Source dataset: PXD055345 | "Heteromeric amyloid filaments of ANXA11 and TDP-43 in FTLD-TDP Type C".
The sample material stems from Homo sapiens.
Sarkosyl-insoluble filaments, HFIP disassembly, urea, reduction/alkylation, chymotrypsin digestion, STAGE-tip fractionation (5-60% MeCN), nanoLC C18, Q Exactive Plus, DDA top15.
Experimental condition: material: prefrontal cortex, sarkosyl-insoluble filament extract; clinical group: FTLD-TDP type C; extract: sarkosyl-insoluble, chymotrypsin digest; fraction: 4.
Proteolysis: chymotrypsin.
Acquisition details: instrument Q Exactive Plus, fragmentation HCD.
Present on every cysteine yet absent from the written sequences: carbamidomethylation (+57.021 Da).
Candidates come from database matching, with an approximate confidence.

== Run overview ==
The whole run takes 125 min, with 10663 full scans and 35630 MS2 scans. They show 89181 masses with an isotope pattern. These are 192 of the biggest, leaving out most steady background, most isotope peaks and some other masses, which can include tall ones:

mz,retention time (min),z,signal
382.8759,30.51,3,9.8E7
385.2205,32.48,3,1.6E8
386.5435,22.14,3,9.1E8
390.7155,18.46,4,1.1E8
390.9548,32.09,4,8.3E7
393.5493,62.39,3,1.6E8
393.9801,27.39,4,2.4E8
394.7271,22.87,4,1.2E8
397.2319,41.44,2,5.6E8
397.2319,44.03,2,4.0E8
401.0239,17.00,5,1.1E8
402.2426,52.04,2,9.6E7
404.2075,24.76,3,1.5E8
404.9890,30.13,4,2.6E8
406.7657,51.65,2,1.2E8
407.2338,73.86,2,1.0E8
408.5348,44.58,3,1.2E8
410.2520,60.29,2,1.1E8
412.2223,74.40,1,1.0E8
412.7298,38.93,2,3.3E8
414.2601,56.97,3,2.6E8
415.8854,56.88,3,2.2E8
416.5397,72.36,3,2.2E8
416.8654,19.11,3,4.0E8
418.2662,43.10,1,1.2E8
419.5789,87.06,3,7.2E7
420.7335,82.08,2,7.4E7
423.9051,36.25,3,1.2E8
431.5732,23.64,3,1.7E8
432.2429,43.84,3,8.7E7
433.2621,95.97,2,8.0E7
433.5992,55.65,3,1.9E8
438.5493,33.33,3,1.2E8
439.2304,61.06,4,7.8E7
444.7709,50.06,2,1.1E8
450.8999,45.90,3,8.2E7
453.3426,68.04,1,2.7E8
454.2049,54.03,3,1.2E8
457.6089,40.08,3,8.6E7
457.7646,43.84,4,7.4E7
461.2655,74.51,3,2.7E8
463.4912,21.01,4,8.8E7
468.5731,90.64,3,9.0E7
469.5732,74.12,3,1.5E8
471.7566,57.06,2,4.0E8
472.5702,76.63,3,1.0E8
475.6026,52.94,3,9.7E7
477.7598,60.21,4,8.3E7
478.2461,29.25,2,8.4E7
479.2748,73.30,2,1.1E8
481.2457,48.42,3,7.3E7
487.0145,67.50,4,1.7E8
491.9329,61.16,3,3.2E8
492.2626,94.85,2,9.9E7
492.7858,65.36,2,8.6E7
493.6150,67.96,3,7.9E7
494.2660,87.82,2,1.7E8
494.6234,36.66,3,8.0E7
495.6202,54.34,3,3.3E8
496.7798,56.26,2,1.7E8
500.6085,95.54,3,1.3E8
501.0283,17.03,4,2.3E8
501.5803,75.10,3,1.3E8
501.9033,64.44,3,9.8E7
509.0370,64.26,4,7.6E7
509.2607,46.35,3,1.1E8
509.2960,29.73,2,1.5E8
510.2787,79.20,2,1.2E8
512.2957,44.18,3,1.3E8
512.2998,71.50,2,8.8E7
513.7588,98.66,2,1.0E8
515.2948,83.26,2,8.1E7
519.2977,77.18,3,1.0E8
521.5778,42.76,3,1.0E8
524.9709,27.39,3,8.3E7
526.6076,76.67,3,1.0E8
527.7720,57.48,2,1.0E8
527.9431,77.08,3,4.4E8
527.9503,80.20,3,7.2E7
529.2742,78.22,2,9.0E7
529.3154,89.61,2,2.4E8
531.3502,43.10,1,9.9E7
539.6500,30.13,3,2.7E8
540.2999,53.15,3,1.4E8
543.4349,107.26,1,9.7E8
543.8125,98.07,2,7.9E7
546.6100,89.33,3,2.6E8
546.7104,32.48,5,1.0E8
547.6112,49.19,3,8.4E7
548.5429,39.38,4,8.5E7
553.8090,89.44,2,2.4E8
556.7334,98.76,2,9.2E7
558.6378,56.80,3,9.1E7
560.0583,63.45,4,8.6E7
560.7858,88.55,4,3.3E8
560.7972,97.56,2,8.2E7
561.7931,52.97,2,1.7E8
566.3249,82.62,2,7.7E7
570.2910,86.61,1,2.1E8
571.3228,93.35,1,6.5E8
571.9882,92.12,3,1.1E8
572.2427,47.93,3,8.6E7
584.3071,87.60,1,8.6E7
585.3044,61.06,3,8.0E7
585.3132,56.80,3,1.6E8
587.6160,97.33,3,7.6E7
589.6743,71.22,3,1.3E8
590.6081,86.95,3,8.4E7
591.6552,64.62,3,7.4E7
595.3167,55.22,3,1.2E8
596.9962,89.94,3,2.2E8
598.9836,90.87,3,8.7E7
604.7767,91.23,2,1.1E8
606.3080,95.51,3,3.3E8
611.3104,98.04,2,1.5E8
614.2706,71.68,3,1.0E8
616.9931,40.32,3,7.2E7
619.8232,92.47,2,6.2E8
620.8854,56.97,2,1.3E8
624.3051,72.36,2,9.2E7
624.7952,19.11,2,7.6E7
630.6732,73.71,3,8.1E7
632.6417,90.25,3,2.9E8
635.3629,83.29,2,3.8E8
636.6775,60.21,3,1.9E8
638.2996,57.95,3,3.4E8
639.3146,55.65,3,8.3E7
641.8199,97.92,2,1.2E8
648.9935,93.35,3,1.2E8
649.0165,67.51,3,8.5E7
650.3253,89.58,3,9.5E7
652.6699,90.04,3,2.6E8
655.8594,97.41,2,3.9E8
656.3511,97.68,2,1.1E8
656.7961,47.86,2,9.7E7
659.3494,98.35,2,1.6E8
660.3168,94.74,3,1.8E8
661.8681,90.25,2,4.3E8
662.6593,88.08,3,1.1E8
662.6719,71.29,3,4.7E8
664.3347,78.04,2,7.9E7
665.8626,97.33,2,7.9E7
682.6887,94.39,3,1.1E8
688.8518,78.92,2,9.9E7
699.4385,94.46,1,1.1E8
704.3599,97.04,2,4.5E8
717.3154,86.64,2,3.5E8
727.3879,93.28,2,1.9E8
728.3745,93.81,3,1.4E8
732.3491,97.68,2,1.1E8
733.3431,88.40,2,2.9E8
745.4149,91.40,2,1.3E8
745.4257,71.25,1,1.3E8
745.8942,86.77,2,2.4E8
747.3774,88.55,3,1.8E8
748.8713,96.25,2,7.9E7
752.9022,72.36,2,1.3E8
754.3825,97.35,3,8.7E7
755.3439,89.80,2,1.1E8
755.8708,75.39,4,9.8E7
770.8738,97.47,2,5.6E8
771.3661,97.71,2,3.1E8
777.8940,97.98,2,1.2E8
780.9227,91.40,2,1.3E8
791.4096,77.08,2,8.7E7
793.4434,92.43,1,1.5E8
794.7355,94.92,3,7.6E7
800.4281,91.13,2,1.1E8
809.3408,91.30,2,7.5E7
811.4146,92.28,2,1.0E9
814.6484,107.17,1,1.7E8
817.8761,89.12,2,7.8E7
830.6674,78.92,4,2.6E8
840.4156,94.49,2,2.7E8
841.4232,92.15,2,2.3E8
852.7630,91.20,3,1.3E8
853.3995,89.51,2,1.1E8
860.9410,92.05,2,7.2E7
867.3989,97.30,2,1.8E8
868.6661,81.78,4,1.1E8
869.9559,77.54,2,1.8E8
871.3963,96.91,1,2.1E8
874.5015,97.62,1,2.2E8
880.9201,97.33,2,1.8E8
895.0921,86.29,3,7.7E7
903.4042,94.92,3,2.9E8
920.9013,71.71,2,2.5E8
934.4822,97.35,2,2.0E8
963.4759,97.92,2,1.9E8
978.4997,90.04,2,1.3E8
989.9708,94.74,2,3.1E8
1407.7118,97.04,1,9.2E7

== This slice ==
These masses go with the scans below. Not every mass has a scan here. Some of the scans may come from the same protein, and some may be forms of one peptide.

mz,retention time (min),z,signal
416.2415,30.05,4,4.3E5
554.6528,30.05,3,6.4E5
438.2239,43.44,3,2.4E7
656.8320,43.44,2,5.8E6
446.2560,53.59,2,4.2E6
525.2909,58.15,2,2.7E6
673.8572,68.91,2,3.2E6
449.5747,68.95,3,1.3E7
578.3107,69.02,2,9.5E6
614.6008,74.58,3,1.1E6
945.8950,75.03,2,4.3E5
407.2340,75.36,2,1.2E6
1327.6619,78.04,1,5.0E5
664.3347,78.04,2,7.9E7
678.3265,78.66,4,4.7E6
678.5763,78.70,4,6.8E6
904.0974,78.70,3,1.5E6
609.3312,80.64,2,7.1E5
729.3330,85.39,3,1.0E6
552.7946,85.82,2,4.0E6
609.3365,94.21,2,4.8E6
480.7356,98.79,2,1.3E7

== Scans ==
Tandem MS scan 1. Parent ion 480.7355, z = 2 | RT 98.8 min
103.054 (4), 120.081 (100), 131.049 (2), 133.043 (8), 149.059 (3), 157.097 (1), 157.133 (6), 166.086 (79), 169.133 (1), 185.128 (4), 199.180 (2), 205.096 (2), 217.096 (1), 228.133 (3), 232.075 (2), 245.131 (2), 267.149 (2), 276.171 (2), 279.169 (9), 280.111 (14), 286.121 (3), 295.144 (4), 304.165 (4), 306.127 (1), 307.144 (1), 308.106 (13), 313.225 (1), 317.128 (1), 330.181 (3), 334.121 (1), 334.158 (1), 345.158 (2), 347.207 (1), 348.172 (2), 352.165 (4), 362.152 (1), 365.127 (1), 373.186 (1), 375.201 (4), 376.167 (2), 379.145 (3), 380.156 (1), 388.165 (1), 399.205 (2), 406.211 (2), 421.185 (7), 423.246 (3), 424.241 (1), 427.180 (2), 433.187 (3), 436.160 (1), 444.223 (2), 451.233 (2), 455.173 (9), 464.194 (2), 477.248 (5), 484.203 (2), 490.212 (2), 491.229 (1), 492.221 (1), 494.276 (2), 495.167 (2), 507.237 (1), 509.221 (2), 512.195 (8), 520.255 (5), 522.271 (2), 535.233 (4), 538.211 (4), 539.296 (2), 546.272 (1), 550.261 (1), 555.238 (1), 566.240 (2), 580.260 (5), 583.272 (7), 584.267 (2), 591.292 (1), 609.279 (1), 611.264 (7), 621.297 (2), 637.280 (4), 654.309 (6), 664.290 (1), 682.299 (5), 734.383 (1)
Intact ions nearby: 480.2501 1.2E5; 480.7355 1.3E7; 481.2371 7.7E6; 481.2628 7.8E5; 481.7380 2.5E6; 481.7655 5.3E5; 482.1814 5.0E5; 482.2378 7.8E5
Interpreted peaks: 166.086 -> y1 +F; 279.169 -> y2 +L; 308.106 -> b2 +CF; 455.173 -> b3 +F; 512.195 -> b4 +G; 611.264 -> b5 +V; 682.299 -> b6 +A; 664.290 -> b6-H2O; 133.043 -> a1; 280.111 -> a2; 427.180 -> a3; 484.203 -> a4; 583.272 -> a5; 654.309 -> a6; 157.097 -> internal GV; 157.133 -> internal AL-CO; 185.128 -> internal AL; 205.096 -> internal FG; 228.133 -> internal GVA; 267.149 -> internal FF-CO; 295.144 -> internal FF; 304.165 -> internal FGV; 352.165 -> internal FFG; 375.201 -> internal FGVA; 451.233 -> internal FFGV; 120.081 -> F immonium
Peptide call: CFFGVALF, 99%
Protein: Myelin proteolipid protein (PLP1, P60201)

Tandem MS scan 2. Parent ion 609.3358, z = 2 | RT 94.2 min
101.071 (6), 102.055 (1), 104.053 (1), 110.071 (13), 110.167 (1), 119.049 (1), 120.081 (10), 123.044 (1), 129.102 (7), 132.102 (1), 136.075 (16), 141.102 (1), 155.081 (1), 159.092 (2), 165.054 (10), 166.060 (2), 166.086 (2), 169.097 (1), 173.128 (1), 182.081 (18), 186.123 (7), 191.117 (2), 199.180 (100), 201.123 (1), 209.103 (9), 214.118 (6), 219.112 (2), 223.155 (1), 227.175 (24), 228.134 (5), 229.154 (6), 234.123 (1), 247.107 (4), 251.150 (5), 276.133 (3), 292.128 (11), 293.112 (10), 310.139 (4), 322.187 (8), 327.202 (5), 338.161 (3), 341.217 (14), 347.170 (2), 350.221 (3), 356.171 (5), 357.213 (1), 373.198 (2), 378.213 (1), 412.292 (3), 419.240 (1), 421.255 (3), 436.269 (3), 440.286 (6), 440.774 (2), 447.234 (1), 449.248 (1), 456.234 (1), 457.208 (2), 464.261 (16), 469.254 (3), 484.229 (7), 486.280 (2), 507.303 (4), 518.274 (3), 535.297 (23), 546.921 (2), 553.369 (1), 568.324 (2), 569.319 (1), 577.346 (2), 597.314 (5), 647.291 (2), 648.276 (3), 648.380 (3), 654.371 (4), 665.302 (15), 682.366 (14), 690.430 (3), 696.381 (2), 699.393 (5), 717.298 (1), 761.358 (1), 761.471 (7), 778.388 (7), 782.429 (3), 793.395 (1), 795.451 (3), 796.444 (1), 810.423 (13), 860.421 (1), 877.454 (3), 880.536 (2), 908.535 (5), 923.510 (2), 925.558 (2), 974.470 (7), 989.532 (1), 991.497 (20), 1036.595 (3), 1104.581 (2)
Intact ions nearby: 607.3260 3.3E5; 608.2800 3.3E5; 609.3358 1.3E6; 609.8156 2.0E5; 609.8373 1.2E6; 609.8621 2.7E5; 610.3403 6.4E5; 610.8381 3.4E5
Interpreted peaks: 182.081 -> y1 +Y; 310.139 -> y2 +Q; 457.208 -> y3 +F; 665.302 -> y5 +HA; 778.388 -> y6 +I; 877.454 -> y7 +V; 991.497 -> y8 +N; 1104.581 -> y9 +I; 227.175 -> b2 +LI; 341.217 -> b3 +N; 440.286 -> b4 +V; 553.369 -> b5 +I; 690.430 -> b6 +H; 761.471 -> b7 +A; 908.535 -> b8 +F; 1036.595 -> b9 +Q; 292.128 -> y2-H2O; 293.112 -> y2-NH3; 648.276 -> y5-NH3; 761.358 -> y6-NH3; 860.421 -> y7-NH3; 974.470 -> y8-NH3; 199.180 -> a2; 412.292 -> a4; 880.536 -> a8; 186.123 -> internal NV-CO; 191.117 -> internal AF-CO; 209.103 -> internal HA; 214.118 -> internal NV; 219.112 -> internal AF; 223.155 -> internal IH-CO; 228.134 -> internal IN; 251.150 -> internal IH; 276.133 -> internal FQ; 322.187 -> internal IHA; 327.202 -> internal INV; 347.170 -> internal AFQ; 356.171 -> internal HAF; 421.255 -> internal VIHA; 464.261 -> internal NVIH; 469.254 -> internal IHAF; 484.229 -> internal HAFQ; 101.071 -> Q immonium; 110.071 -> H immonium; 120.081 -> F immonium; 136.075 -> Y immonium
Peptide call: LINVIHAFQY, 99%
Protein: Myelin proteolipid protein (PLP1, P60201)

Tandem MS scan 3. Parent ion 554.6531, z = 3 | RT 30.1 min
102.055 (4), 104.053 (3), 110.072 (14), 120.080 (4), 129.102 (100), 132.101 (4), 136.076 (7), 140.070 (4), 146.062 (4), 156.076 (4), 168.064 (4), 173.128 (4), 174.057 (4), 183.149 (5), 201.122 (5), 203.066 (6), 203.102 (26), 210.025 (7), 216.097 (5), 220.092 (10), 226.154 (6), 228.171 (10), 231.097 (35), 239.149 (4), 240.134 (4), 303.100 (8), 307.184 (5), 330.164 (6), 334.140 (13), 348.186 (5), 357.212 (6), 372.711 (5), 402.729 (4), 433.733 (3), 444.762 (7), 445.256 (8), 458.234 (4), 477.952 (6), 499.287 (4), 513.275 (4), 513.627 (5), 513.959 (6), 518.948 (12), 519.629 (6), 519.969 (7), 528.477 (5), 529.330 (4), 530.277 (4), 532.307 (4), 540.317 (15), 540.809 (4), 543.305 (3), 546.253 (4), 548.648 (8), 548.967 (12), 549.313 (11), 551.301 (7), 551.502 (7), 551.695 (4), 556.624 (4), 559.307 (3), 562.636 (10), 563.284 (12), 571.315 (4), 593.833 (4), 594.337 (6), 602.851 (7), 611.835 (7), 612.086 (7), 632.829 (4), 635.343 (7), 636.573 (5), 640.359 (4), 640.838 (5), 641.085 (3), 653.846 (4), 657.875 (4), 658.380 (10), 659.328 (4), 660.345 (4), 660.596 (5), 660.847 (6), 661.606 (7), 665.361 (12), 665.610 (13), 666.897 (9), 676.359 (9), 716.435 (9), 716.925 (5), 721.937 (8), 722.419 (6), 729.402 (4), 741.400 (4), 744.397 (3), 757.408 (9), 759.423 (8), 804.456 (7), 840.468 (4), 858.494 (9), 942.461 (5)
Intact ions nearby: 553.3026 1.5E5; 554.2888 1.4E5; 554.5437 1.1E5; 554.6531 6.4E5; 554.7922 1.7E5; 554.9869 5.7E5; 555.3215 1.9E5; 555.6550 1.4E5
Interpreted peaks: 220.092 -> y2 +NS; 348.186 -> y3 +K; 563.284 -> y5 +SQ; 676.359 -> y6 +I; 804.456 -> y7 +K; 402.729 -> y7²⁺; 602.851 -> y11²⁺; 666.897 -> y12²⁺ +K; 716.435 -> y13²⁺ +V; 477.952 -> y13³⁺; 231.097 -> b2 +TE; 330.164 -> b3 +V; 559.307 -> b5 +KT; 658.380 -> b6 +V; 759.423 -> b7 +T; 858.494 -> b8 +V; 657.875 -> b12²⁺; 721.937 -> b13²⁺ +K; 203.066 -> y2-NH3; 458.234 -> y4-H2O; 546.253 -> y5-NH3; 659.328 -> y6-NH3; 593.833 -> y11-H2O²⁺; 594.337 -> y11-NH3²⁺; 640.359 -> b6-H2O; 741.400 -> b7-H2O; 840.468 -> b8-H2O; 203.102 -> a2; 548.648 -> p-H2O³⁺; 548.967 -> p-NH3³⁺; 357.212 -> internal EVK; 102.055 -> E immonium
Peptide call: TEVKTVTVKISQKNS, 99%
Protein: Aldehyde dehydrogenase 1A1 (ALDH1A1, P00352)

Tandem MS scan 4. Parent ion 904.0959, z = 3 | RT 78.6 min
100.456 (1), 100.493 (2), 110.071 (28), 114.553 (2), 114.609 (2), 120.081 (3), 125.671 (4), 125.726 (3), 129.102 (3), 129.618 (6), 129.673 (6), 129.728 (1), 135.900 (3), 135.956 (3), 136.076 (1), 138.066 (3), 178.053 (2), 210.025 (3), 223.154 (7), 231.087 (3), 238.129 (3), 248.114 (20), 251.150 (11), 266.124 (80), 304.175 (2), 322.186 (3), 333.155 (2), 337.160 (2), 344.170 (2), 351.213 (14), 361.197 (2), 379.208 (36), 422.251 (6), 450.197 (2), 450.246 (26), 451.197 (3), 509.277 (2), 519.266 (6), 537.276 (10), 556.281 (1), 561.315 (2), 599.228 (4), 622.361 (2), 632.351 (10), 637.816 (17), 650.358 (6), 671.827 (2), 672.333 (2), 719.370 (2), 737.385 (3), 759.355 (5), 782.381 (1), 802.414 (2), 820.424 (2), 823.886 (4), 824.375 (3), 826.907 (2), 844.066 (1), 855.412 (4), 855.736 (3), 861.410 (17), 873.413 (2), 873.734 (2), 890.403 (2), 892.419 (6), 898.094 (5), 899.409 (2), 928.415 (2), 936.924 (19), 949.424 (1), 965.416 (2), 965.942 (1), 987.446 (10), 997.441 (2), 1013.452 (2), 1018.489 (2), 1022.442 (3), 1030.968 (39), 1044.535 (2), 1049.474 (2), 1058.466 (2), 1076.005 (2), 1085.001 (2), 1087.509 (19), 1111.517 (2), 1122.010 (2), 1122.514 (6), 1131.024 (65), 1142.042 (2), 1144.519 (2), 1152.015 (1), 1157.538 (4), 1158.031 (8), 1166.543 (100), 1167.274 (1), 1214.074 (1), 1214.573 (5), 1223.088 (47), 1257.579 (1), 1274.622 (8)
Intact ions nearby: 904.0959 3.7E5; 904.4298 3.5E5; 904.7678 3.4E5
Interpreted peaks: 1274.622 -> y9; 637.816 -> y9²⁺; 759.355 -> y11²⁺ +QD; 823.886 -> y12²⁺ +E; 936.924 -> y14²⁺ +PE; 987.446 -> y15²⁺ +T; 1030.968 -> y16²⁺ +S; 1087.509 -> y17²⁺ +I; 1131.024 -> y18²⁺ +S; 1166.543 -> y19²⁺ +A; 1223.088 -> y20²⁺ +L; 861.410 -> y21³⁺ +H; 266.124 -> b3 +GAH; 379.208 -> b4 +L; 450.246 -> b5 +A; 537.276 -> b6 +S; 650.358 -> b7 +I; 737.385 -> b8 +S; 450.197 -> y3-NH3; 997.441 -> y7-NH3; 928.415 -> y14-NH3²⁺; 1022.442 -> y16-NH3²⁺; 1122.010 -> y18-H2O²⁺; 1122.514 -> y18-NH3²⁺; 1157.538 -> y19-H2O²⁺; 1158.031 -> y19-NH3²⁺; 1214.074 -> y20-H2O²⁺; 1214.573 -> y20-NH3²⁺; 248.114 -> b3-H2O; 361.197 -> b4-H2O; 519.266 -> b6-H2O; 632.351 -> b7-H2O; 820.424 -> b9-H2O; 238.129 -> a3; 351.213 -> a4; 422.251 -> a5; 622.361 -> a7; 898.094 -> p-H2O³⁺; 223.154 -> internal HL-CO; 251.150 -> internal HL; 322.186 -> internal AHL; 599.228 -> internal PEEQD; 110.071 -> H immonium; 120.081 -> F immonium; 136.076 -> Y immonium
Peptide call: GAHLASISTPEEQDFINNRYREY, 90%
Protein: Brevican core protein (BCAN, Q96GW7)

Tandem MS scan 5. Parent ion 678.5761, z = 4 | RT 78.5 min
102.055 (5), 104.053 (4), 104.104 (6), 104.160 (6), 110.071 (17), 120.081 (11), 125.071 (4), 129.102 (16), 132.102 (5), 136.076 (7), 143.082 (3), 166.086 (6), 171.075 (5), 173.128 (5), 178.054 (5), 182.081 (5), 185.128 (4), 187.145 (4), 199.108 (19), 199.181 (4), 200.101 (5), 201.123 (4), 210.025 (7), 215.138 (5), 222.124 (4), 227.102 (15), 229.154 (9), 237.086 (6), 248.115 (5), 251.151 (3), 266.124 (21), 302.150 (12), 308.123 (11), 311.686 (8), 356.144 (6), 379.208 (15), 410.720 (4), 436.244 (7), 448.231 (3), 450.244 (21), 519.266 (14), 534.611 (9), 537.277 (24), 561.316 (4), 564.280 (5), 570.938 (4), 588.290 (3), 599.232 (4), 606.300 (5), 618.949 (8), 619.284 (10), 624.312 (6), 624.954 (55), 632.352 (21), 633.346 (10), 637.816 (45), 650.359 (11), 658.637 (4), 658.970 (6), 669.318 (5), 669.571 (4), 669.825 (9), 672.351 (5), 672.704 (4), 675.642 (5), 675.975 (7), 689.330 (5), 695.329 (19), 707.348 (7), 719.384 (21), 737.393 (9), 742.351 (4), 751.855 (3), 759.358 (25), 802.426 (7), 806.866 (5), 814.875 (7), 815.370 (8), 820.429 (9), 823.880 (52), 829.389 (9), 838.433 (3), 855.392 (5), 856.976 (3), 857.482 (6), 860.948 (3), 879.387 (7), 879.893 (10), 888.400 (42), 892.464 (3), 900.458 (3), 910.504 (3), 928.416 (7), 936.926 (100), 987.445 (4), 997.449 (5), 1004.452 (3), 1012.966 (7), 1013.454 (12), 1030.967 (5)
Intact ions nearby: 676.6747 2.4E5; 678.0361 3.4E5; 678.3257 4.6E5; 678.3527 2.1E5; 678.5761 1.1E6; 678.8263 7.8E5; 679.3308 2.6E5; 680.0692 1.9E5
Interpreted peaks: 182.081 -> y1 +Y; 564.280 -> y8²⁺; 637.816 -> y9²⁺ +F; 695.329 -> y10²⁺ +D; 759.358 -> y11²⁺ +Q; 823.880 -> y12²⁺ +E; 888.400 -> y13²⁺ +E; 936.926 -> y14²⁺ +P; 624.954 -> y14³⁺; 987.445 -> y15²⁺ +T; 658.637 -> y15³⁺; 1030.967 -> y16²⁺ +S; 266.124 -> b3 +GAH; 379.208 -> b4 +L; 450.244 -> b5 +A; 537.277 -> b6 +S; 650.359 -> b7 +I; 737.393 -> b8 +S; 838.433 -> b9 +T; 997.449 -> y7-NH3; 814.875 -> y12-H2O²⁺; 815.370 -> y12-NH3²⁺; 879.387 -> y13-H2O²⁺; 879.893 -> y13-NH3²⁺; 928.416 -> y14-NH3²⁺; 248.115 -> b3-H2O; 519.266 -> b6-H2O; 632.352 -> b7-H2O; 719.384 -> b8-H2O; 820.429 -> b9-H2O; 410.720 -> b9-H2O²⁺; 588.290 -> b12-H2O²⁺; 173.128 -> internal SI-CO; 185.128 -> internal LA; 199.108 -> internal TP; 201.123 -> internal SI; 227.102 -> internal PE; 251.151 -> internal HL; 356.144 -> internal PEE; 599.232 -> internal PEEQD; 102.055 -> E immonium; 110.071 -> H immonium; 120.081 -> F immonium; 136.076 -> Y immonium; 658.970 -> y15³⁺+i
Peptide call: GAHLASISTPEEQDFINNRYREY isolated at M+1, 99%
Protein: Brevican core protein (BCAN, Q96GW7)

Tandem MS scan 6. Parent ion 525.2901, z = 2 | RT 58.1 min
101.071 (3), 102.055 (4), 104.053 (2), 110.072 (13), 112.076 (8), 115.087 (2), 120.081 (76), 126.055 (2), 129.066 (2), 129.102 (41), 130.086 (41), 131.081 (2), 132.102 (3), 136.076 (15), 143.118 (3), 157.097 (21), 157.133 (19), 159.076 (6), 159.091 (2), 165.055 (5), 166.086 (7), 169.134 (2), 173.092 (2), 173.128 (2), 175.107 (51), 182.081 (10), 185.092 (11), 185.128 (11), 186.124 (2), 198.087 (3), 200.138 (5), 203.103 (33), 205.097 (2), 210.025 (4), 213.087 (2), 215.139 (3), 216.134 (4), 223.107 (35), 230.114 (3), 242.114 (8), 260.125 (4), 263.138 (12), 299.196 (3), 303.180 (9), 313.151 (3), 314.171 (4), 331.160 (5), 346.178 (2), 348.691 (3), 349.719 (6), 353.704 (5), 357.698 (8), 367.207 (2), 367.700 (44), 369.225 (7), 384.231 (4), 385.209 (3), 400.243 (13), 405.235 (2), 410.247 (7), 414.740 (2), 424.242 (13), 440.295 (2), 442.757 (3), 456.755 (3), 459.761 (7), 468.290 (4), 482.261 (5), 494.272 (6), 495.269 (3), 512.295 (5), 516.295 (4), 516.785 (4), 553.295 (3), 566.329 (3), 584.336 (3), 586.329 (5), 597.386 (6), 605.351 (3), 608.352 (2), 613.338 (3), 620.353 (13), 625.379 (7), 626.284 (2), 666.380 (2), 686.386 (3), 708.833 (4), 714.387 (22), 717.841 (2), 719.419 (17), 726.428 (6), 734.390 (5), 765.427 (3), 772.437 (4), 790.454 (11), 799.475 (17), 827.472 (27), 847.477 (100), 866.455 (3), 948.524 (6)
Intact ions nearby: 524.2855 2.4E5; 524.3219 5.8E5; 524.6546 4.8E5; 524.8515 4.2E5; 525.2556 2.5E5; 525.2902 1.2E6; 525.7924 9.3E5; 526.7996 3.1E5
Interpreted peaks: 223.107 -> y2 +FG; 620.353 -> y5 +RQI; 719.419 -> y6 +V; 790.454 -> y7 +A; 847.477 -> y8 +G; 424.242 -> y8²⁺; 948.524 -> y9 +T; 203.103 -> b2 +TT; 260.125 -> b3 +G; 331.160 -> b4 +A; 586.329 -> b6 +VR; 714.387 -> b7 +Q; 357.698 -> b7²⁺; 827.472 -> b8 +I; 205.097 -> y2-H2O; 185.092 -> b2-H2O; 242.114 -> b3-H2O; 313.151 -> b4-H2O; 348.691 -> b7-H2O²⁺; 405.235 -> b8-H2O²⁺; 175.107 -> a2; 799.475 -> a8; 129.066 -> internal GA; 131.081 -> internal TG-CO; 159.076 -> internal TG; 230.114 -> internal TGA; 101.071 -> Q immonium; 120.081 -> F immonium
Peptide call: TTGAVRQIFG, 99%
Protein: Myelin proteolipid protein (PLP1, P60201)

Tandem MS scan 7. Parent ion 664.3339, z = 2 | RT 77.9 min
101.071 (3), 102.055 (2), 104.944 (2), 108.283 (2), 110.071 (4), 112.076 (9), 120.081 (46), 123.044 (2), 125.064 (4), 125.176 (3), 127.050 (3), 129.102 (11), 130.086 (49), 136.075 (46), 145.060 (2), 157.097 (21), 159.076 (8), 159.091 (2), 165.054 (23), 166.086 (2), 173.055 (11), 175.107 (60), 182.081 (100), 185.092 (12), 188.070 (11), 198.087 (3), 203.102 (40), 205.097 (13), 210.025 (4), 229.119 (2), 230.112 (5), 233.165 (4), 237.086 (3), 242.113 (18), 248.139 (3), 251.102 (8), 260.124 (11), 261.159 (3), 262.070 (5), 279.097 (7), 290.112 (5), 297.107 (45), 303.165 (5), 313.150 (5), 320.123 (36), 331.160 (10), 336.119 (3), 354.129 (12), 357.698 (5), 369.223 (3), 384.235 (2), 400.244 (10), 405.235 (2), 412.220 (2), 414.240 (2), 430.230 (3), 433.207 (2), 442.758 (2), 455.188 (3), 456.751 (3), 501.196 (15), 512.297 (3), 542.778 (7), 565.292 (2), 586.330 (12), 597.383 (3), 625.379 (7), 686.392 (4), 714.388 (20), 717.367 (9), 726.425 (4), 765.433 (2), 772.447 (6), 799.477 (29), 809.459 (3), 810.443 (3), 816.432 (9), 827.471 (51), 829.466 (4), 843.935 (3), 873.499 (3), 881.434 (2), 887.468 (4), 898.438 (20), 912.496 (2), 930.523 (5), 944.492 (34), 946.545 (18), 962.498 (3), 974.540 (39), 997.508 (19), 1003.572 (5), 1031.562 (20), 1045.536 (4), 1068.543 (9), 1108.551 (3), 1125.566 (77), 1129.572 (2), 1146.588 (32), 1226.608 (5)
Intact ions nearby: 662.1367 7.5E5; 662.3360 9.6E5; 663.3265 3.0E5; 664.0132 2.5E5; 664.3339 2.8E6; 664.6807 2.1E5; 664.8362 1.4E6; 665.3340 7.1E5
Against scan 6, this peptide measures about 278.09 Da heavier. Recurring here: scan 6's b2, b3, b4, b6, b7, b7²⁺ and b8. Moved by the same mass: that scan's y2 to 501.196 (y4 here), y5 to 898.438 (y7 here), y6 to 997.508 (y8 here), y7 to 1068.543 (y9 here), y8 to 1125.566 (y10 here).
Interpreted peaks: 182.081 -> y1 +Y; 297.107 -> y2 +D; 354.129 -> y3 +G; 501.196 -> y4 +F; 898.438 -> y7 +RQI; 997.508 -> y8 +V; 1068.543 -> y9 +A; 1125.566 -> y10 +G; 1226.608 -> y11 +T; 203.102 -> b2 +TT; 260.124 -> b3 +G; 331.160 -> b4 +A; 430.230 -> b5 +V; 586.330 -> b6 +R; 714.388 -> b7 +Q; 357.698 -> b7²⁺; 827.471 -> b8 +I; 414.240 -> b8²⁺; 974.540 -> b9 +F; 1031.562 -> b10 +G; 1146.588 -> b11 +D; 279.097 -> y2-H2O; 336.119 -> y3-H2O; 185.092 -> b2-H2O; 242.113 -> b3-H2O; 313.150 -> b4-H2O; 412.220 -> b5-H2O; 809.459 -> b8-H2O; 810.443 -> b8-NH3; 405.235 -> b8-H2O²⁺; 175.107 -> a2; 303.165 -> a4; 686.392 -> a7; 799.477 -> a8; 946.545 -> a9; 1003.572 -> a10; 145.060 -> internal GD-CO; 159.076 -> internal TG; 173.055 -> internal GD; 205.097 -> internal FG; 230.112 -> internal TGA; 233.165 -> internal IF-CO; 261.159 -> internal IF; 320.123 -> internal FGD; 384.235 -> internal VRQ; 433.207 -> internal IFGD; 101.071 -> Q immonium; 120.081 -> F immonium; 136.075 -> Y immonium
Peptide call: TTGAVRQIFGDY, 99%
Protein: Myelin proteolipid protein (PLP1, P60201)

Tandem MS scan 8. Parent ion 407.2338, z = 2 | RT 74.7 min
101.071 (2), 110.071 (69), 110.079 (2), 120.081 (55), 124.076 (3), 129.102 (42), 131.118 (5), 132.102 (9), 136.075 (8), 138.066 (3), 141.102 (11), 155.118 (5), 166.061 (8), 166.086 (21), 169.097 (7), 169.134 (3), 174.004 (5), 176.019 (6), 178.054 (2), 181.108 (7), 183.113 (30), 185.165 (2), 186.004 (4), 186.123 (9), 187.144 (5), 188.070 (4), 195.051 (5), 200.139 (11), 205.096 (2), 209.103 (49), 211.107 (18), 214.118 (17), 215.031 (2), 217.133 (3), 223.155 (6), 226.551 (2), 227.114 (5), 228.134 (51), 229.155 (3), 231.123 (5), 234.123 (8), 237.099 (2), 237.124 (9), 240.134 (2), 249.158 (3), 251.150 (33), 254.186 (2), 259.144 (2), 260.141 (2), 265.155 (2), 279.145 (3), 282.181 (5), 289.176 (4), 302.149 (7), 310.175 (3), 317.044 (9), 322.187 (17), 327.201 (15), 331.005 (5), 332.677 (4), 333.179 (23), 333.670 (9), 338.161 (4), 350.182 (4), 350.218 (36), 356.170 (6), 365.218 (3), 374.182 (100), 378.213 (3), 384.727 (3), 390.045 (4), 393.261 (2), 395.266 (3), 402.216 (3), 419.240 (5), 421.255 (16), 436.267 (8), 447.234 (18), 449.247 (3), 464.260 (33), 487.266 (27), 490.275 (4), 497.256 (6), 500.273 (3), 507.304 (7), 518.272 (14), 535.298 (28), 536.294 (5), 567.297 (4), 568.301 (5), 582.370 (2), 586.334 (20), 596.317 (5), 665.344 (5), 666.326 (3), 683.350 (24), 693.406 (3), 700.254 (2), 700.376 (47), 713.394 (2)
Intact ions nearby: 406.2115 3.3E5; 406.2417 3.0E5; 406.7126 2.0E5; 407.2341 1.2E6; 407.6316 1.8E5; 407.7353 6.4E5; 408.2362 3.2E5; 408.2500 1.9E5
Interpreted peaks: 166.086 -> y1 +F; 237.124 -> y2 +A; 374.182 -> y3 +H; 487.266 -> y4 +I; 586.334 -> y5 +V; 700.376 -> y6 +N; 228.134 -> b2 +IN; 327.201 -> b3 +V; 289.176 -> b5²⁺ +IH; 356.170 -> y3-H2O; 683.350 -> y6-NH3; 211.107 -> b2-NH3; 310.175 -> b3-NH3; 200.139 -> a2; 181.108 -> internal HA-CO; 186.123 -> internal NV-CO; 209.103 -> internal HA; 214.118 -> internal NV; 223.155 -> internal IH-CO; 251.150 -> internal IH; 322.187 -> internal IHA; 350.218 -> internal VIH; 421.255 -> internal VIHA; 464.260 -> internal NVIH; 110.071 -> H immonium; 120.081 -> F immonium
Peptide call: INVIHAF, 99%
Protein: Myelin proteolipid protein (PLP1, P60201)

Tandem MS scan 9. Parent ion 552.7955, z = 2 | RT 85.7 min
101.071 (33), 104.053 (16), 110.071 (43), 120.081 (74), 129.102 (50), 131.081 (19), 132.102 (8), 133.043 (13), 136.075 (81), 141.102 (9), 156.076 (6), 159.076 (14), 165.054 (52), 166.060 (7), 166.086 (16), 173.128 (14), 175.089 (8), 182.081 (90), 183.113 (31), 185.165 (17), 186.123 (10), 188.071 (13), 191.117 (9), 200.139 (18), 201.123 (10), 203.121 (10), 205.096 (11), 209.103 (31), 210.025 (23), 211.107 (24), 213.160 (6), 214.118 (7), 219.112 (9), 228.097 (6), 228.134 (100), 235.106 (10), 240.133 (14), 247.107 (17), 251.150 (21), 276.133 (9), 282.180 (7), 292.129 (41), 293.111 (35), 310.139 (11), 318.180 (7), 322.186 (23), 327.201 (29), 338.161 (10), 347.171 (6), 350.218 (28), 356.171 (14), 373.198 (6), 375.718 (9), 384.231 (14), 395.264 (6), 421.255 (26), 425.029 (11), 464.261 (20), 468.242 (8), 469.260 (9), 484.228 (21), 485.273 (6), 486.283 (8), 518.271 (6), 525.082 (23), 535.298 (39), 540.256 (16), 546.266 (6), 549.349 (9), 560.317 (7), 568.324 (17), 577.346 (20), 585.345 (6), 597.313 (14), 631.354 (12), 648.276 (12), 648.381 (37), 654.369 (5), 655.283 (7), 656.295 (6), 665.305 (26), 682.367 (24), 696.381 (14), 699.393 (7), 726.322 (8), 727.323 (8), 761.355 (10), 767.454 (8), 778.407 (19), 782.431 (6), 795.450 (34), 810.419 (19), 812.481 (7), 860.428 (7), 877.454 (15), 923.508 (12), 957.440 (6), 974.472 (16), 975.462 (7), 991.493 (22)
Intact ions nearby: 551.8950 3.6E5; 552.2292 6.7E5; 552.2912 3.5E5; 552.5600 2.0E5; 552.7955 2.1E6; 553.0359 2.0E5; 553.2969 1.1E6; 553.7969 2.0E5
Compared with scan 2, this peptide measures about 113.08 Da lighter. The peaks in common include scan 2's y1, y2, y5, y7 and y8. Moved by the same mass: scan 2's b3 to 228.134 (b2 here), b4 to 327.201 (b3 here), b6 to 577.346 (b5 here), b7 to 648.381 (b6 here), b8 to 795.450 (b7 here).
Interpreted peaks: 182.081 -> y1 +Y; 310.139 -> y2 +Q; 665.305 -> y5 +HAF; 877.454 -> y7 +VI; 991.493 -> y8 +N; 228.134 -> b2 +IN; 327.201 -> b3 +V; 577.346 -> b5 +IH; 648.381 -> b6 +A; 795.450 -> b7 +F; 923.508 -> b8 +Q; 292.129 -> y2-H2O; 293.111 -> y2-NH3; 648.276 -> y5-NH3; 761.355 -> y6-NH3; 860.428 -> y7-NH3; 974.472 -> y8-NH3; 211.107 -> b2-NH3; 560.317 -> b5-NH3; 631.354 -> b6-NH3; 200.139 -> a2; 549.349 -> a5; 767.454 -> a7; 185.165 -> internal VI-CO; 186.123 -> internal NV-CO; 191.117 -> internal AF-CO; 209.103 -> internal HA; 213.160 -> internal VI; 214.118 -> internal NV; 219.112 -> internal AF; 251.150 -> internal IH; 276.133 -> internal FQ; 322.186 -> internal IHA; 347.171 -> internal AFQ; 350.218 -> internal VIH; 356.171 -> internal HAF; 421.255 -> internal VIHA; 464.261 -> internal NVIH; 484.228 -> internal HAFQ; 101.071 -> Q immonium; 110.071 -> H immonium; 120.081 -> F immonium; 136.075 -> Y immonium
Peptide call: INVIHAFQY, 99%
Protein: Myelin proteolipid protein (PLP1, P60201)

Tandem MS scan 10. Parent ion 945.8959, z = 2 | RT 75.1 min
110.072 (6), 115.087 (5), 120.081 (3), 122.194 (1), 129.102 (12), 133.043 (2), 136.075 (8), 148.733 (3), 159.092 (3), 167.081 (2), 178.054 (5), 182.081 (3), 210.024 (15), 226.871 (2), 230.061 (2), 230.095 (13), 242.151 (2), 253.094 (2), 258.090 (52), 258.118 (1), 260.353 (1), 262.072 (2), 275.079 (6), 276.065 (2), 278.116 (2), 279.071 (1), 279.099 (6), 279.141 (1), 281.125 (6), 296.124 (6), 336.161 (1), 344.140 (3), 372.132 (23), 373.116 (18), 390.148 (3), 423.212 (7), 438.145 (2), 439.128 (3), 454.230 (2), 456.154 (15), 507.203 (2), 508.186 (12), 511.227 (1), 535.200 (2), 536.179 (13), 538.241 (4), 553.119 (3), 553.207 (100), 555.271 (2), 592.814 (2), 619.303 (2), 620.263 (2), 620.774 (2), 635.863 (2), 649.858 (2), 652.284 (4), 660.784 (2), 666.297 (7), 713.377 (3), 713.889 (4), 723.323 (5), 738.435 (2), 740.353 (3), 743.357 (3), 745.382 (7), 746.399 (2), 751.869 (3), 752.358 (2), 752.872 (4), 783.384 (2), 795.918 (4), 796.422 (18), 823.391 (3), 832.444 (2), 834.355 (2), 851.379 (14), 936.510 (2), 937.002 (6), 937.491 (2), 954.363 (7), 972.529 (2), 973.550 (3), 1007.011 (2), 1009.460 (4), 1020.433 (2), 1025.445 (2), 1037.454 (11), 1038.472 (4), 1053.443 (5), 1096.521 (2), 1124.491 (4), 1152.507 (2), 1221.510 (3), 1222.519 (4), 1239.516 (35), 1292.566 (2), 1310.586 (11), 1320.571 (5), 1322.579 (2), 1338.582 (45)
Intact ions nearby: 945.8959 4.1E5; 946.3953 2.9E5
Interpreted peaks: 182.081 -> y1 +Y; 296.124 -> y2 +N; 456.154 -> y3 +C; 553.207 -> y4 +P; 423.212 -> b3 +VWH; 538.241 -> b4 +D; 666.297 -> b5 +Q; 723.323 -> b6 +G; 851.379 -> b7 +Q; 1037.454 -> b8 +W; 1124.491 -> b9 +S; 1239.516 -> b10 +D; 620.263 -> b10²⁺; 1338.582 -> b11 +V; 279.099 -> y2-NH3; 438.145 -> y3-H2O; 439.128 -> y3-NH3; 535.200 -> y4-H2O; 536.179 -> y4-NH3; 834.355 -> b7-NH3; 1020.433 -> b8-NH3; 1221.510 -> b10-H2O; 1320.571 -> b11-H2O; 660.784 -> b11-H2O²⁺; 1009.460 -> a8; 1310.586 -> a11; 230.095 -> internal PC-CO; 253.094 -> internal HD; 258.090 -> internal PC; 275.079 -> internal CN; 372.132 -> internal PCN; 110.072 -> H immonium; 133.043 -> C(cam) immonium; 136.075 -> Y immonium; 159.092 -> W immonium; 1222.519 -> b10-H2O+i
Peptide call: VWHDQGQWSDVPCNY, 99%
Protein: Brevican core protein (BCAN, Q96GW7)

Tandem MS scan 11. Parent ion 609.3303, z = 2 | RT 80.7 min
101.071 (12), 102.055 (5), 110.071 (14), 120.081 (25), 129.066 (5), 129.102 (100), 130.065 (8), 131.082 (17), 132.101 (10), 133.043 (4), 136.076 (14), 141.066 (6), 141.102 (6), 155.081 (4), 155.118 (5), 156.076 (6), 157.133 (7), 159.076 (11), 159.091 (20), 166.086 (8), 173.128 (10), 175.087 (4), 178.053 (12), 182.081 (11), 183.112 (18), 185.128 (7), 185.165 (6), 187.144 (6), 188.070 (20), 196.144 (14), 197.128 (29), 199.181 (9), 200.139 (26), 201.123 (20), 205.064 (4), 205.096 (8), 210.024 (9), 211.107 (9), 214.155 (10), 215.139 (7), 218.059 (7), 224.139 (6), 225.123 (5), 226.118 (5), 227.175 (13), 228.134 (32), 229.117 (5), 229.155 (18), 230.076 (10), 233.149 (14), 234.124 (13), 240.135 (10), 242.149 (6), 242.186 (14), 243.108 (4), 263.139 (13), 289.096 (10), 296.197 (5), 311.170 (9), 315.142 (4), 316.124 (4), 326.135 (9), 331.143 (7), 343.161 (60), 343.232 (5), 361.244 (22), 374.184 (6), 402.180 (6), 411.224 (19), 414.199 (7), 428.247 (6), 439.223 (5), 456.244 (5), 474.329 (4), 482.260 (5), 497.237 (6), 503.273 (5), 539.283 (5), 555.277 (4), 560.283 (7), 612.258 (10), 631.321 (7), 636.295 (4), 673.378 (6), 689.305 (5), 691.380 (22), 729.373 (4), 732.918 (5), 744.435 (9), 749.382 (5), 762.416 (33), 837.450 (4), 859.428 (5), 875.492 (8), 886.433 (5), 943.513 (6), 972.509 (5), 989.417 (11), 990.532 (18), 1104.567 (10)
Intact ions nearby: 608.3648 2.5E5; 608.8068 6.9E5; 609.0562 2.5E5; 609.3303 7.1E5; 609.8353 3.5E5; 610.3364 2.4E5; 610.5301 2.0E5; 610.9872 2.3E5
Interpreted peaks: 132.101 -> y1 +L; 233.149 -> y2 +T; 361.244 -> y3 +K; 474.329 -> y4 +I; 691.380 -> y6 +GC; 762.416 -> y7 +A; 990.532 -> y9 +DL; 1104.567 -> y10 +N; 228.134 -> b2 +LN; 343.161 -> b3 +D; 456.244 -> b4 +L; 215.139 -> y2-H2O; 343.232 -> y3-H2O; 972.509 -> y9-H2O; 211.107 -> b2-NH3; 326.135 -> b3-NH3; 200.139 -> a2; 428.247 -> a4; 242.149 -> internal LAG; 289.096 -> internal AGC; 331.143 -> internal GCI; 402.180 -> internal LAGC; 414.199 -> internal NDLA; 133.043 -> C(cam) immonium
Peptide call: LNDLAGCIKTL, 99%
Protein: Aldehyde dehydrogenase 1A1 (ALDH1A1, P00352)

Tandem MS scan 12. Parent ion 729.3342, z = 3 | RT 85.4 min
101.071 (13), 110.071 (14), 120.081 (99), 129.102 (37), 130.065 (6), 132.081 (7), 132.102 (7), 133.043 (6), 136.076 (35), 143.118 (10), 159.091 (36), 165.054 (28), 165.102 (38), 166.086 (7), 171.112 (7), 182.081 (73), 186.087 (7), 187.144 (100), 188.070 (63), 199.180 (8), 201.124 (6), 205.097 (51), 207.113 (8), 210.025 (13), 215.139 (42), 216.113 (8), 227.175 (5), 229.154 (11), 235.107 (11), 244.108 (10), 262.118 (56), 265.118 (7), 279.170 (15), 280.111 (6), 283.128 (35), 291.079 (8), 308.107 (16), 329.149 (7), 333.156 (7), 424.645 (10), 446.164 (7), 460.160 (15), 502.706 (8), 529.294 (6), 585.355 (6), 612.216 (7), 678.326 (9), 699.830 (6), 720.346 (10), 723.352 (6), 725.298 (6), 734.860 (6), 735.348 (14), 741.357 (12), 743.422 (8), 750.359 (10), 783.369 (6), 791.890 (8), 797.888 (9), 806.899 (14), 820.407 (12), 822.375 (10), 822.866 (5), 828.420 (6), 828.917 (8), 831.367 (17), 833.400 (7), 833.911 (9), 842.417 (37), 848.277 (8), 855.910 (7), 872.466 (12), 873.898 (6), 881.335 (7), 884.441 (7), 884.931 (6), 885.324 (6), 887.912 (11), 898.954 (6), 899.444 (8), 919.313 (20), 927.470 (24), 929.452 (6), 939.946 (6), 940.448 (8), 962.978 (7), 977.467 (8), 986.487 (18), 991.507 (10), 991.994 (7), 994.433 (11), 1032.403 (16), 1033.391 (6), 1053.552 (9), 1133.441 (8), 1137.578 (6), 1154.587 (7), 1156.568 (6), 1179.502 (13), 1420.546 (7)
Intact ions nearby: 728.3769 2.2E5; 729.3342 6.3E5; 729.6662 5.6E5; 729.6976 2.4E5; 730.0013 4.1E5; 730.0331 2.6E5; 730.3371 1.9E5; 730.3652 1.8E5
Interpreted peaks: 182.081 -> y1 +Y; 283.128 -> y2 +T; 1053.552 -> y9; 1154.587 -> y10 +T; 939.946 -> y17²⁺; 308.107 -> b2 +FC; 848.277 -> b7; 424.645 -> b7²⁺; 919.313 -> b8 +A; 460.160 -> b8²⁺; 1032.403 -> b9 +L; 1133.441 -> b10 +T; 1420.546 -> b13 +GTE; 831.367 -> b15²⁺ +KL; 887.912 -> b16²⁺ +I; 265.118 -> y2-H2O; 1137.578 -> y10-NH3; 822.375 -> b15-H2O²⁺; 822.866 -> b15-NH3²⁺; 994.433 -> b18-NH3²⁺; 280.111 -> a2; 110.071 -> H immonium; 120.081 -> F immonium; 133.043 -> C(cam) immonium; 136.076 -> Y immonium; 940.448 -> y17²⁺+i
Peptide call: FCGCGHEALTGTEKLIETY, 99%
Protein: Myelin proteolipid protein (PLP1, P60201)

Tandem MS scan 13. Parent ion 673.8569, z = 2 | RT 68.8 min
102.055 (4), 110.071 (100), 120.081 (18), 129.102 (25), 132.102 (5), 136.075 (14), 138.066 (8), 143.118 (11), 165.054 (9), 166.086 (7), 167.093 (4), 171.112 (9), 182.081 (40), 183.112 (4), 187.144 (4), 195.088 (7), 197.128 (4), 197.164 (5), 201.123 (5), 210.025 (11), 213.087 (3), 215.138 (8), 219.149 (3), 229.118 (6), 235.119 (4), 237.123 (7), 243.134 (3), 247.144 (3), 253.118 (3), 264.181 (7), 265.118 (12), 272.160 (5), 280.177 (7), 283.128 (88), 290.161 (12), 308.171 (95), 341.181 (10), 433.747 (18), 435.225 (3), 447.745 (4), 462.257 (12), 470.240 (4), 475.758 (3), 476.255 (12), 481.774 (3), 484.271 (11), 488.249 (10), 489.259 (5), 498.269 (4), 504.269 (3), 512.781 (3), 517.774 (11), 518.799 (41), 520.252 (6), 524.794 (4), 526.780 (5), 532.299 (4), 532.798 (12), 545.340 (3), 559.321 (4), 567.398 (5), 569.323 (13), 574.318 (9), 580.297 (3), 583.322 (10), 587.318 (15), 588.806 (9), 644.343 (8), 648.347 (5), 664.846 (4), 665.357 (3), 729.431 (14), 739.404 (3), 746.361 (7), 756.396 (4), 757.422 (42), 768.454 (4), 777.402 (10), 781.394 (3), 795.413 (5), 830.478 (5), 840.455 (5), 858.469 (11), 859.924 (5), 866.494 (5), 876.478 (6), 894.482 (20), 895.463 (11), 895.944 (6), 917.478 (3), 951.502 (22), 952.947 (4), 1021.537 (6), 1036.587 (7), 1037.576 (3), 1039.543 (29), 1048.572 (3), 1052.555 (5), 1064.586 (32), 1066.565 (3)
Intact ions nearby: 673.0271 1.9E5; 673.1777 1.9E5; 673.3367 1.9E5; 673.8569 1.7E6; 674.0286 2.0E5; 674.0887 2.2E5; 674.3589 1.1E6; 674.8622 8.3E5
Interpreted peaks: 182.081 -> y1 +Y; 283.128 -> y2 +T; 1039.543 -> y9; 588.806 -> y10²⁺ +H; 171.112 -> b2 +LG; 308.171 -> b3 +H; 520.252 -> b5 +PD; 648.347 -> b6 +K; 795.413 -> b7 +F; 894.482 -> b8 +V; 447.745 -> b8²⁺; 951.502 -> b9 +G; 476.255 -> b9²⁺; 1064.586 -> b10 +I; 532.798 -> b10²⁺; 583.322 -> b11²⁺ +T; 265.118 -> y2-H2O; 435.225 -> y4-H2O; 1021.537 -> y9-H2O; 580.297 -> y10-NH3²⁺; 290.161 -> b3-H2O; 777.402 -> b7-H2O; 876.478 -> b8-H2O; 574.318 -> b11-H2O²⁺; 143.118 -> a2; 280.177 -> a3; 1036.587 -> a10; 664.846 -> p-H2O²⁺; 167.093 -> internal GH-CO; 187.144 -> internal IT-CO; 195.088 -> internal GH; 197.128 -> internal IT-H2O; 213.087 -> internal PD; 215.138 -> internal IT; 219.149 -> internal FV-CO; 235.119 -> internal HP; 247.144 -> internal FV; 272.160 -> internal GIT; 341.181 -> internal PDK; 488.249 -> internal PDKF; 587.318 -> internal PDKFV; 644.343 -> internal PDKFVG; 110.071 -> H immonium; 120.081 -> F immonium; 136.075 -> Y immonium
Peptide call: LGHPDKFVGITY, 99%
Protein: Myelin proteolipid protein (PLP1, P60201)

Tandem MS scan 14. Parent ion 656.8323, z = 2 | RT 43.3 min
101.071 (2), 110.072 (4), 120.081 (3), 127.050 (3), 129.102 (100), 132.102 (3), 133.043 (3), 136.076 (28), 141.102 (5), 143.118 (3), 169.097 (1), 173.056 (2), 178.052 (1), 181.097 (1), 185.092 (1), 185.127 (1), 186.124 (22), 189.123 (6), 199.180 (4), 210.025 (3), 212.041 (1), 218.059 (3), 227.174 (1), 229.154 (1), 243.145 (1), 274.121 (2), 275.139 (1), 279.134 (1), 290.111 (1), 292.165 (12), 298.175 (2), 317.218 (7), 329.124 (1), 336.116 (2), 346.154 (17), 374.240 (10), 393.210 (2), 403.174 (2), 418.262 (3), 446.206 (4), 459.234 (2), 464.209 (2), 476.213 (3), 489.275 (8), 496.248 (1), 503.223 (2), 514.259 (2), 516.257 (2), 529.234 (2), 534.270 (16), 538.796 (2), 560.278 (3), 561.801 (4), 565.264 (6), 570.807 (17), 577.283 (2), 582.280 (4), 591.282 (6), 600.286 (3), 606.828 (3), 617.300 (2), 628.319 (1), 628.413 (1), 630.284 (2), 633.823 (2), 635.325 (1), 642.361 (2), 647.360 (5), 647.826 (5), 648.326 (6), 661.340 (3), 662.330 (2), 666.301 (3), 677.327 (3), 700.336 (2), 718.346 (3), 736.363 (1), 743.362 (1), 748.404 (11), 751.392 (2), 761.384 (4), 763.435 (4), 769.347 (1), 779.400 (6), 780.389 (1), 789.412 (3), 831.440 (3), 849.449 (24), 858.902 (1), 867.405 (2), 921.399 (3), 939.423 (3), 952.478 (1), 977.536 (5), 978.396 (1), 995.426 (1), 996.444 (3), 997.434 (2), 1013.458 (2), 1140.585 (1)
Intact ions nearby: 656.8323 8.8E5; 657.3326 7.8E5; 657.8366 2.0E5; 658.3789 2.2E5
Interpreted peaks: 132.102 -> y1 +L; 189.123 -> y2 +G; 317.218 -> y3 +K; 374.240 -> y4 +G; 534.270 -> y5 +C; 647.360 -> y6 +I; 748.404 -> y7 +T; 849.449 -> y8 +T; 977.536 -> y9 +K; 489.275 -> y9²⁺; 570.807 -> y10²⁺ +Y; 628.319 -> y11²⁺ +D; 173.056 -> b2 +GD; 336.116 -> b3 +Y; 464.209 -> b4 +K; 565.264 -> b5 +T; 666.301 -> b6 +T; 779.400 -> b7 +I; 939.423 -> b8 +C; 996.444 -> b9 +G; 591.282 -> b11²⁺ +KG; 831.440 -> y8-H2O; 561.801 -> y10-H2O²⁺; 446.206 -> b4-H2O; 761.384 -> b7-H2O; 582.280 -> b11-H2O²⁺; 751.392 -> a7; 647.826 -> p-H2O²⁺; 648.326 -> p-NH3²⁺; 186.124 -> internal GK; 218.059 -> internal CG; 243.145 -> internal GKG; 274.121 -> internal IC; 292.165 -> internal YK; 346.154 -> internal CGK; 393.210 -> internal YKT; 403.174 -> internal CGKG; 476.213 -> internal TTIC; 133.043 -> C(cam) immonium; 136.076 -> Y immonium
Peptide call: GDYKTTICGKGL, 99%
Protein: Myelin proteolipid protein (PLP1, P60201)

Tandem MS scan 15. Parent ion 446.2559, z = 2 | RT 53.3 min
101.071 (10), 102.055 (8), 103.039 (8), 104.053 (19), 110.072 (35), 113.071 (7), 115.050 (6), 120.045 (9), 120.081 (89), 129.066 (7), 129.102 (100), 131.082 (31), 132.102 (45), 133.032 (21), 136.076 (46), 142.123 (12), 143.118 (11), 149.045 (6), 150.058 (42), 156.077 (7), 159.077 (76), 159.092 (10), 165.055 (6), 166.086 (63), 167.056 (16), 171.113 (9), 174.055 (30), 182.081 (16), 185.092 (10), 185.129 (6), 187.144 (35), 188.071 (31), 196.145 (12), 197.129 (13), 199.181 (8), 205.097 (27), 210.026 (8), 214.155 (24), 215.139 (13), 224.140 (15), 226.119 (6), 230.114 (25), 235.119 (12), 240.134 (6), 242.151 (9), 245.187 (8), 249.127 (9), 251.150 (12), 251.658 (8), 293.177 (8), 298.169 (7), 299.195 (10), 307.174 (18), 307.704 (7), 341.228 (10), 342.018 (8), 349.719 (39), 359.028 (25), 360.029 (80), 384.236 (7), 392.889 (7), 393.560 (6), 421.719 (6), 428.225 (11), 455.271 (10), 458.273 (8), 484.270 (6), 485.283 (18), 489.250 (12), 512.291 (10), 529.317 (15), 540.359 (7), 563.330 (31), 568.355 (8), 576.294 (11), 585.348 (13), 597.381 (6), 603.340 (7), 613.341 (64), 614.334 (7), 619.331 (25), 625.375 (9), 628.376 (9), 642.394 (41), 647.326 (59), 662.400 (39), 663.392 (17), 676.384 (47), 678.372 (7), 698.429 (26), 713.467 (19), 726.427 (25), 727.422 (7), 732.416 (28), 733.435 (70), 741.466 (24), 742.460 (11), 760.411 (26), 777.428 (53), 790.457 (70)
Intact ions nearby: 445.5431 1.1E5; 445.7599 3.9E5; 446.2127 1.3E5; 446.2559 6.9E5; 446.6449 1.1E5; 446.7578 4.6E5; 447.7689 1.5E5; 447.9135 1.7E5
Interpreted peaks: 166.086 -> y1 +F; 563.330 -> y4 +RQI; 662.400 -> y5 +V; 733.435 -> y6 +A; 790.457 -> y7 +G; 159.077 -> b2 +TG; 230.114 -> b3 +A; 485.283 -> b5 +VR; 613.341 -> b6 +Q; 307.174 -> b6²⁺; 726.427 -> b7 +I; 298.169 -> b6-H2O²⁺; 131.082 -> a2; 585.348 -> a6; 698.429 -> a7; 384.236 -> internal VRQ; 455.271 -> internal AVRQ; 101.071 -> Q immonium; 120.081 -> F immonium
Peptide call: TGAVRQIF, 99%
Protein: Myelin proteolipid protein (PLP1, P60201)

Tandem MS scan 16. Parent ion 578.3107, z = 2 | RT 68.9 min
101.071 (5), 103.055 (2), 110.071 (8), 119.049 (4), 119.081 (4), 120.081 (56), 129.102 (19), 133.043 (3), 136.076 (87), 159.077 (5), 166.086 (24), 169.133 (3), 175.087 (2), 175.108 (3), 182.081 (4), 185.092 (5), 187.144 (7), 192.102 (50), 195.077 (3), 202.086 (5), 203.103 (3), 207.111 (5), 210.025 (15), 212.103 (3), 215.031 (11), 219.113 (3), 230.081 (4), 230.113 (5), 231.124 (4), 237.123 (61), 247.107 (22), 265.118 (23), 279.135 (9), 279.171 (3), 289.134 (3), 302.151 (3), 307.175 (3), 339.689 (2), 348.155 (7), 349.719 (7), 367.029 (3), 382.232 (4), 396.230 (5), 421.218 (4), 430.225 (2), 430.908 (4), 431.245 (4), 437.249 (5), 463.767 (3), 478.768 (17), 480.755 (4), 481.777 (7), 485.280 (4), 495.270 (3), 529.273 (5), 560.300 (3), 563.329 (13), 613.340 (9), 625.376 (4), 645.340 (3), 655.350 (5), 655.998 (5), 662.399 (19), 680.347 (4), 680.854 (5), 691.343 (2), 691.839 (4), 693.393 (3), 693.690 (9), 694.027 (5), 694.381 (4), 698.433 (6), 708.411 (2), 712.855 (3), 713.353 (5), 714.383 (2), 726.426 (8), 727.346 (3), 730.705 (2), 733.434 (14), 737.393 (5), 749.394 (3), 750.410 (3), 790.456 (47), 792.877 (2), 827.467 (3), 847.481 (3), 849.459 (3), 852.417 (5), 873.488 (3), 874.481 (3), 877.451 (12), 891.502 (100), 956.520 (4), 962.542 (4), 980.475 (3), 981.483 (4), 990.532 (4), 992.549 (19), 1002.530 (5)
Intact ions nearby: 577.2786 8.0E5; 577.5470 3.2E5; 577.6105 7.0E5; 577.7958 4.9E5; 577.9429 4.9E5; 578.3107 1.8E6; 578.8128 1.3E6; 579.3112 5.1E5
Compared with scan 15, the neutral mass is about 264.11 Da heavier. Shared peaks include scan 15's y1, y4, y5, y6 and y7. Moved by the same mass: scan 15's b5 to 749.394 (b7 here), b6 to 877.451 (b8 here), b7 to 990.532 (b9 here).
Interpreted peaks: 166.086 -> y1 +F; 279.171 -> y2 +I; 563.329 -> y4 +RQ; 662.399 -> y5 +V; 733.434 -> y6 +A; 790.456 -> y7 +G; 891.502 -> y8 +T; 992.549 -> y9 +T; 265.118 -> b2 +YT; 749.394 -> b7; 877.451 -> b8 +Q; 990.532 -> b9 +I; 873.488 -> y8-H2O; 874.481 -> y8-NH3; 437.249 -> y8-H2O²⁺; 247.107 -> b2-H2O; 348.155 -> b3-H2O; 430.225 -> b8-H2O²⁺; 237.123 -> a2; 849.459 -> a8; 962.542 -> a9; 159.077 -> internal TG; 175.108 -> internal TT-CO; 185.092 -> internal TT-H2O; 203.103 -> internal TT; 212.103 -> internal TGA-H2O; 230.113 -> internal TGA; 101.071 -> Q immonium; 120.081 -> F immonium; 136.076 -> Y immonium
Peptide call: YTTGAVRQIF, 99%
Protein: Myelin proteolipid protein (PLP1, P60201)

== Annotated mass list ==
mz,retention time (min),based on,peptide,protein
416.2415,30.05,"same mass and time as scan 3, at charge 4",TEVKTVTVKISQKNS,ALDH1A1
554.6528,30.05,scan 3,TEVKTVTVKISQKNS,ALDH1A1
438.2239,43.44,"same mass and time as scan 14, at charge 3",GDYKTTICGKGL,PLP1
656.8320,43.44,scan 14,GDYKTTICGKGL,PLP1
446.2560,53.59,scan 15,TGAVRQIF,PLP1
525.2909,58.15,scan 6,TTGAVRQIFG,PLP1
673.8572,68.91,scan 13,LGHPDKFVGITY,PLP1
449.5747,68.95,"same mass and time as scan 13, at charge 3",LGHPDKFVGITY,PLP1
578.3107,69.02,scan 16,YTTGAVRQIF,PLP1
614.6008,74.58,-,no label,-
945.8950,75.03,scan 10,VWHDQGQWSDVPCNY,BCAN
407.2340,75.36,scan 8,INVIHAF,PLP1
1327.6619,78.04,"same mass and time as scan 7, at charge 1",TTGAVRQIFGDY,PLP1
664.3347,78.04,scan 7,TTGAVRQIFGDY,PLP1
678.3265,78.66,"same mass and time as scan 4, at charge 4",GAHLASISTPEEQDFINNRYREY,BCAN
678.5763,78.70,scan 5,GAHLASISTPEEQDFINNRYREY isolated at M+1,BCAN
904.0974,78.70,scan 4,GAHLASISTPEEQDFINNRYREY,BCAN
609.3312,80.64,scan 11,LNDLAGCIKTL,ALDH1A1
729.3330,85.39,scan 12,FCGCGHEALTGTEKLIETY,PLP1
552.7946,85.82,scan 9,INVIHAFQY,PLP1
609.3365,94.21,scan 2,LINVIHAFQY,PLP1
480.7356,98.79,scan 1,CFFGVALF,PLP1

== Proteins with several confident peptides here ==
- Scans 1, 2, 6, 7, 8, 9, 12, 13, 14, 15 and 16: 11 peptides of Myelin proteolipid protein (PLP1, P60201). These scans cover residues 25-50, 61-70, 92-113 and 146-157 of its 277 residues.
- Scans 3 and 11: 2 peptides of Aldehyde dehydrogenase 1A1 (ALDH1A1, P00352). These scans cover residues 120-130 and 487-501 of its 501 residues.
- Scans 4, 5 and 10: 2 peptides of Brevican core protein (BCAN, Q96GW7). These scans cover residues 720-742 and 788-802 of its 911 residues.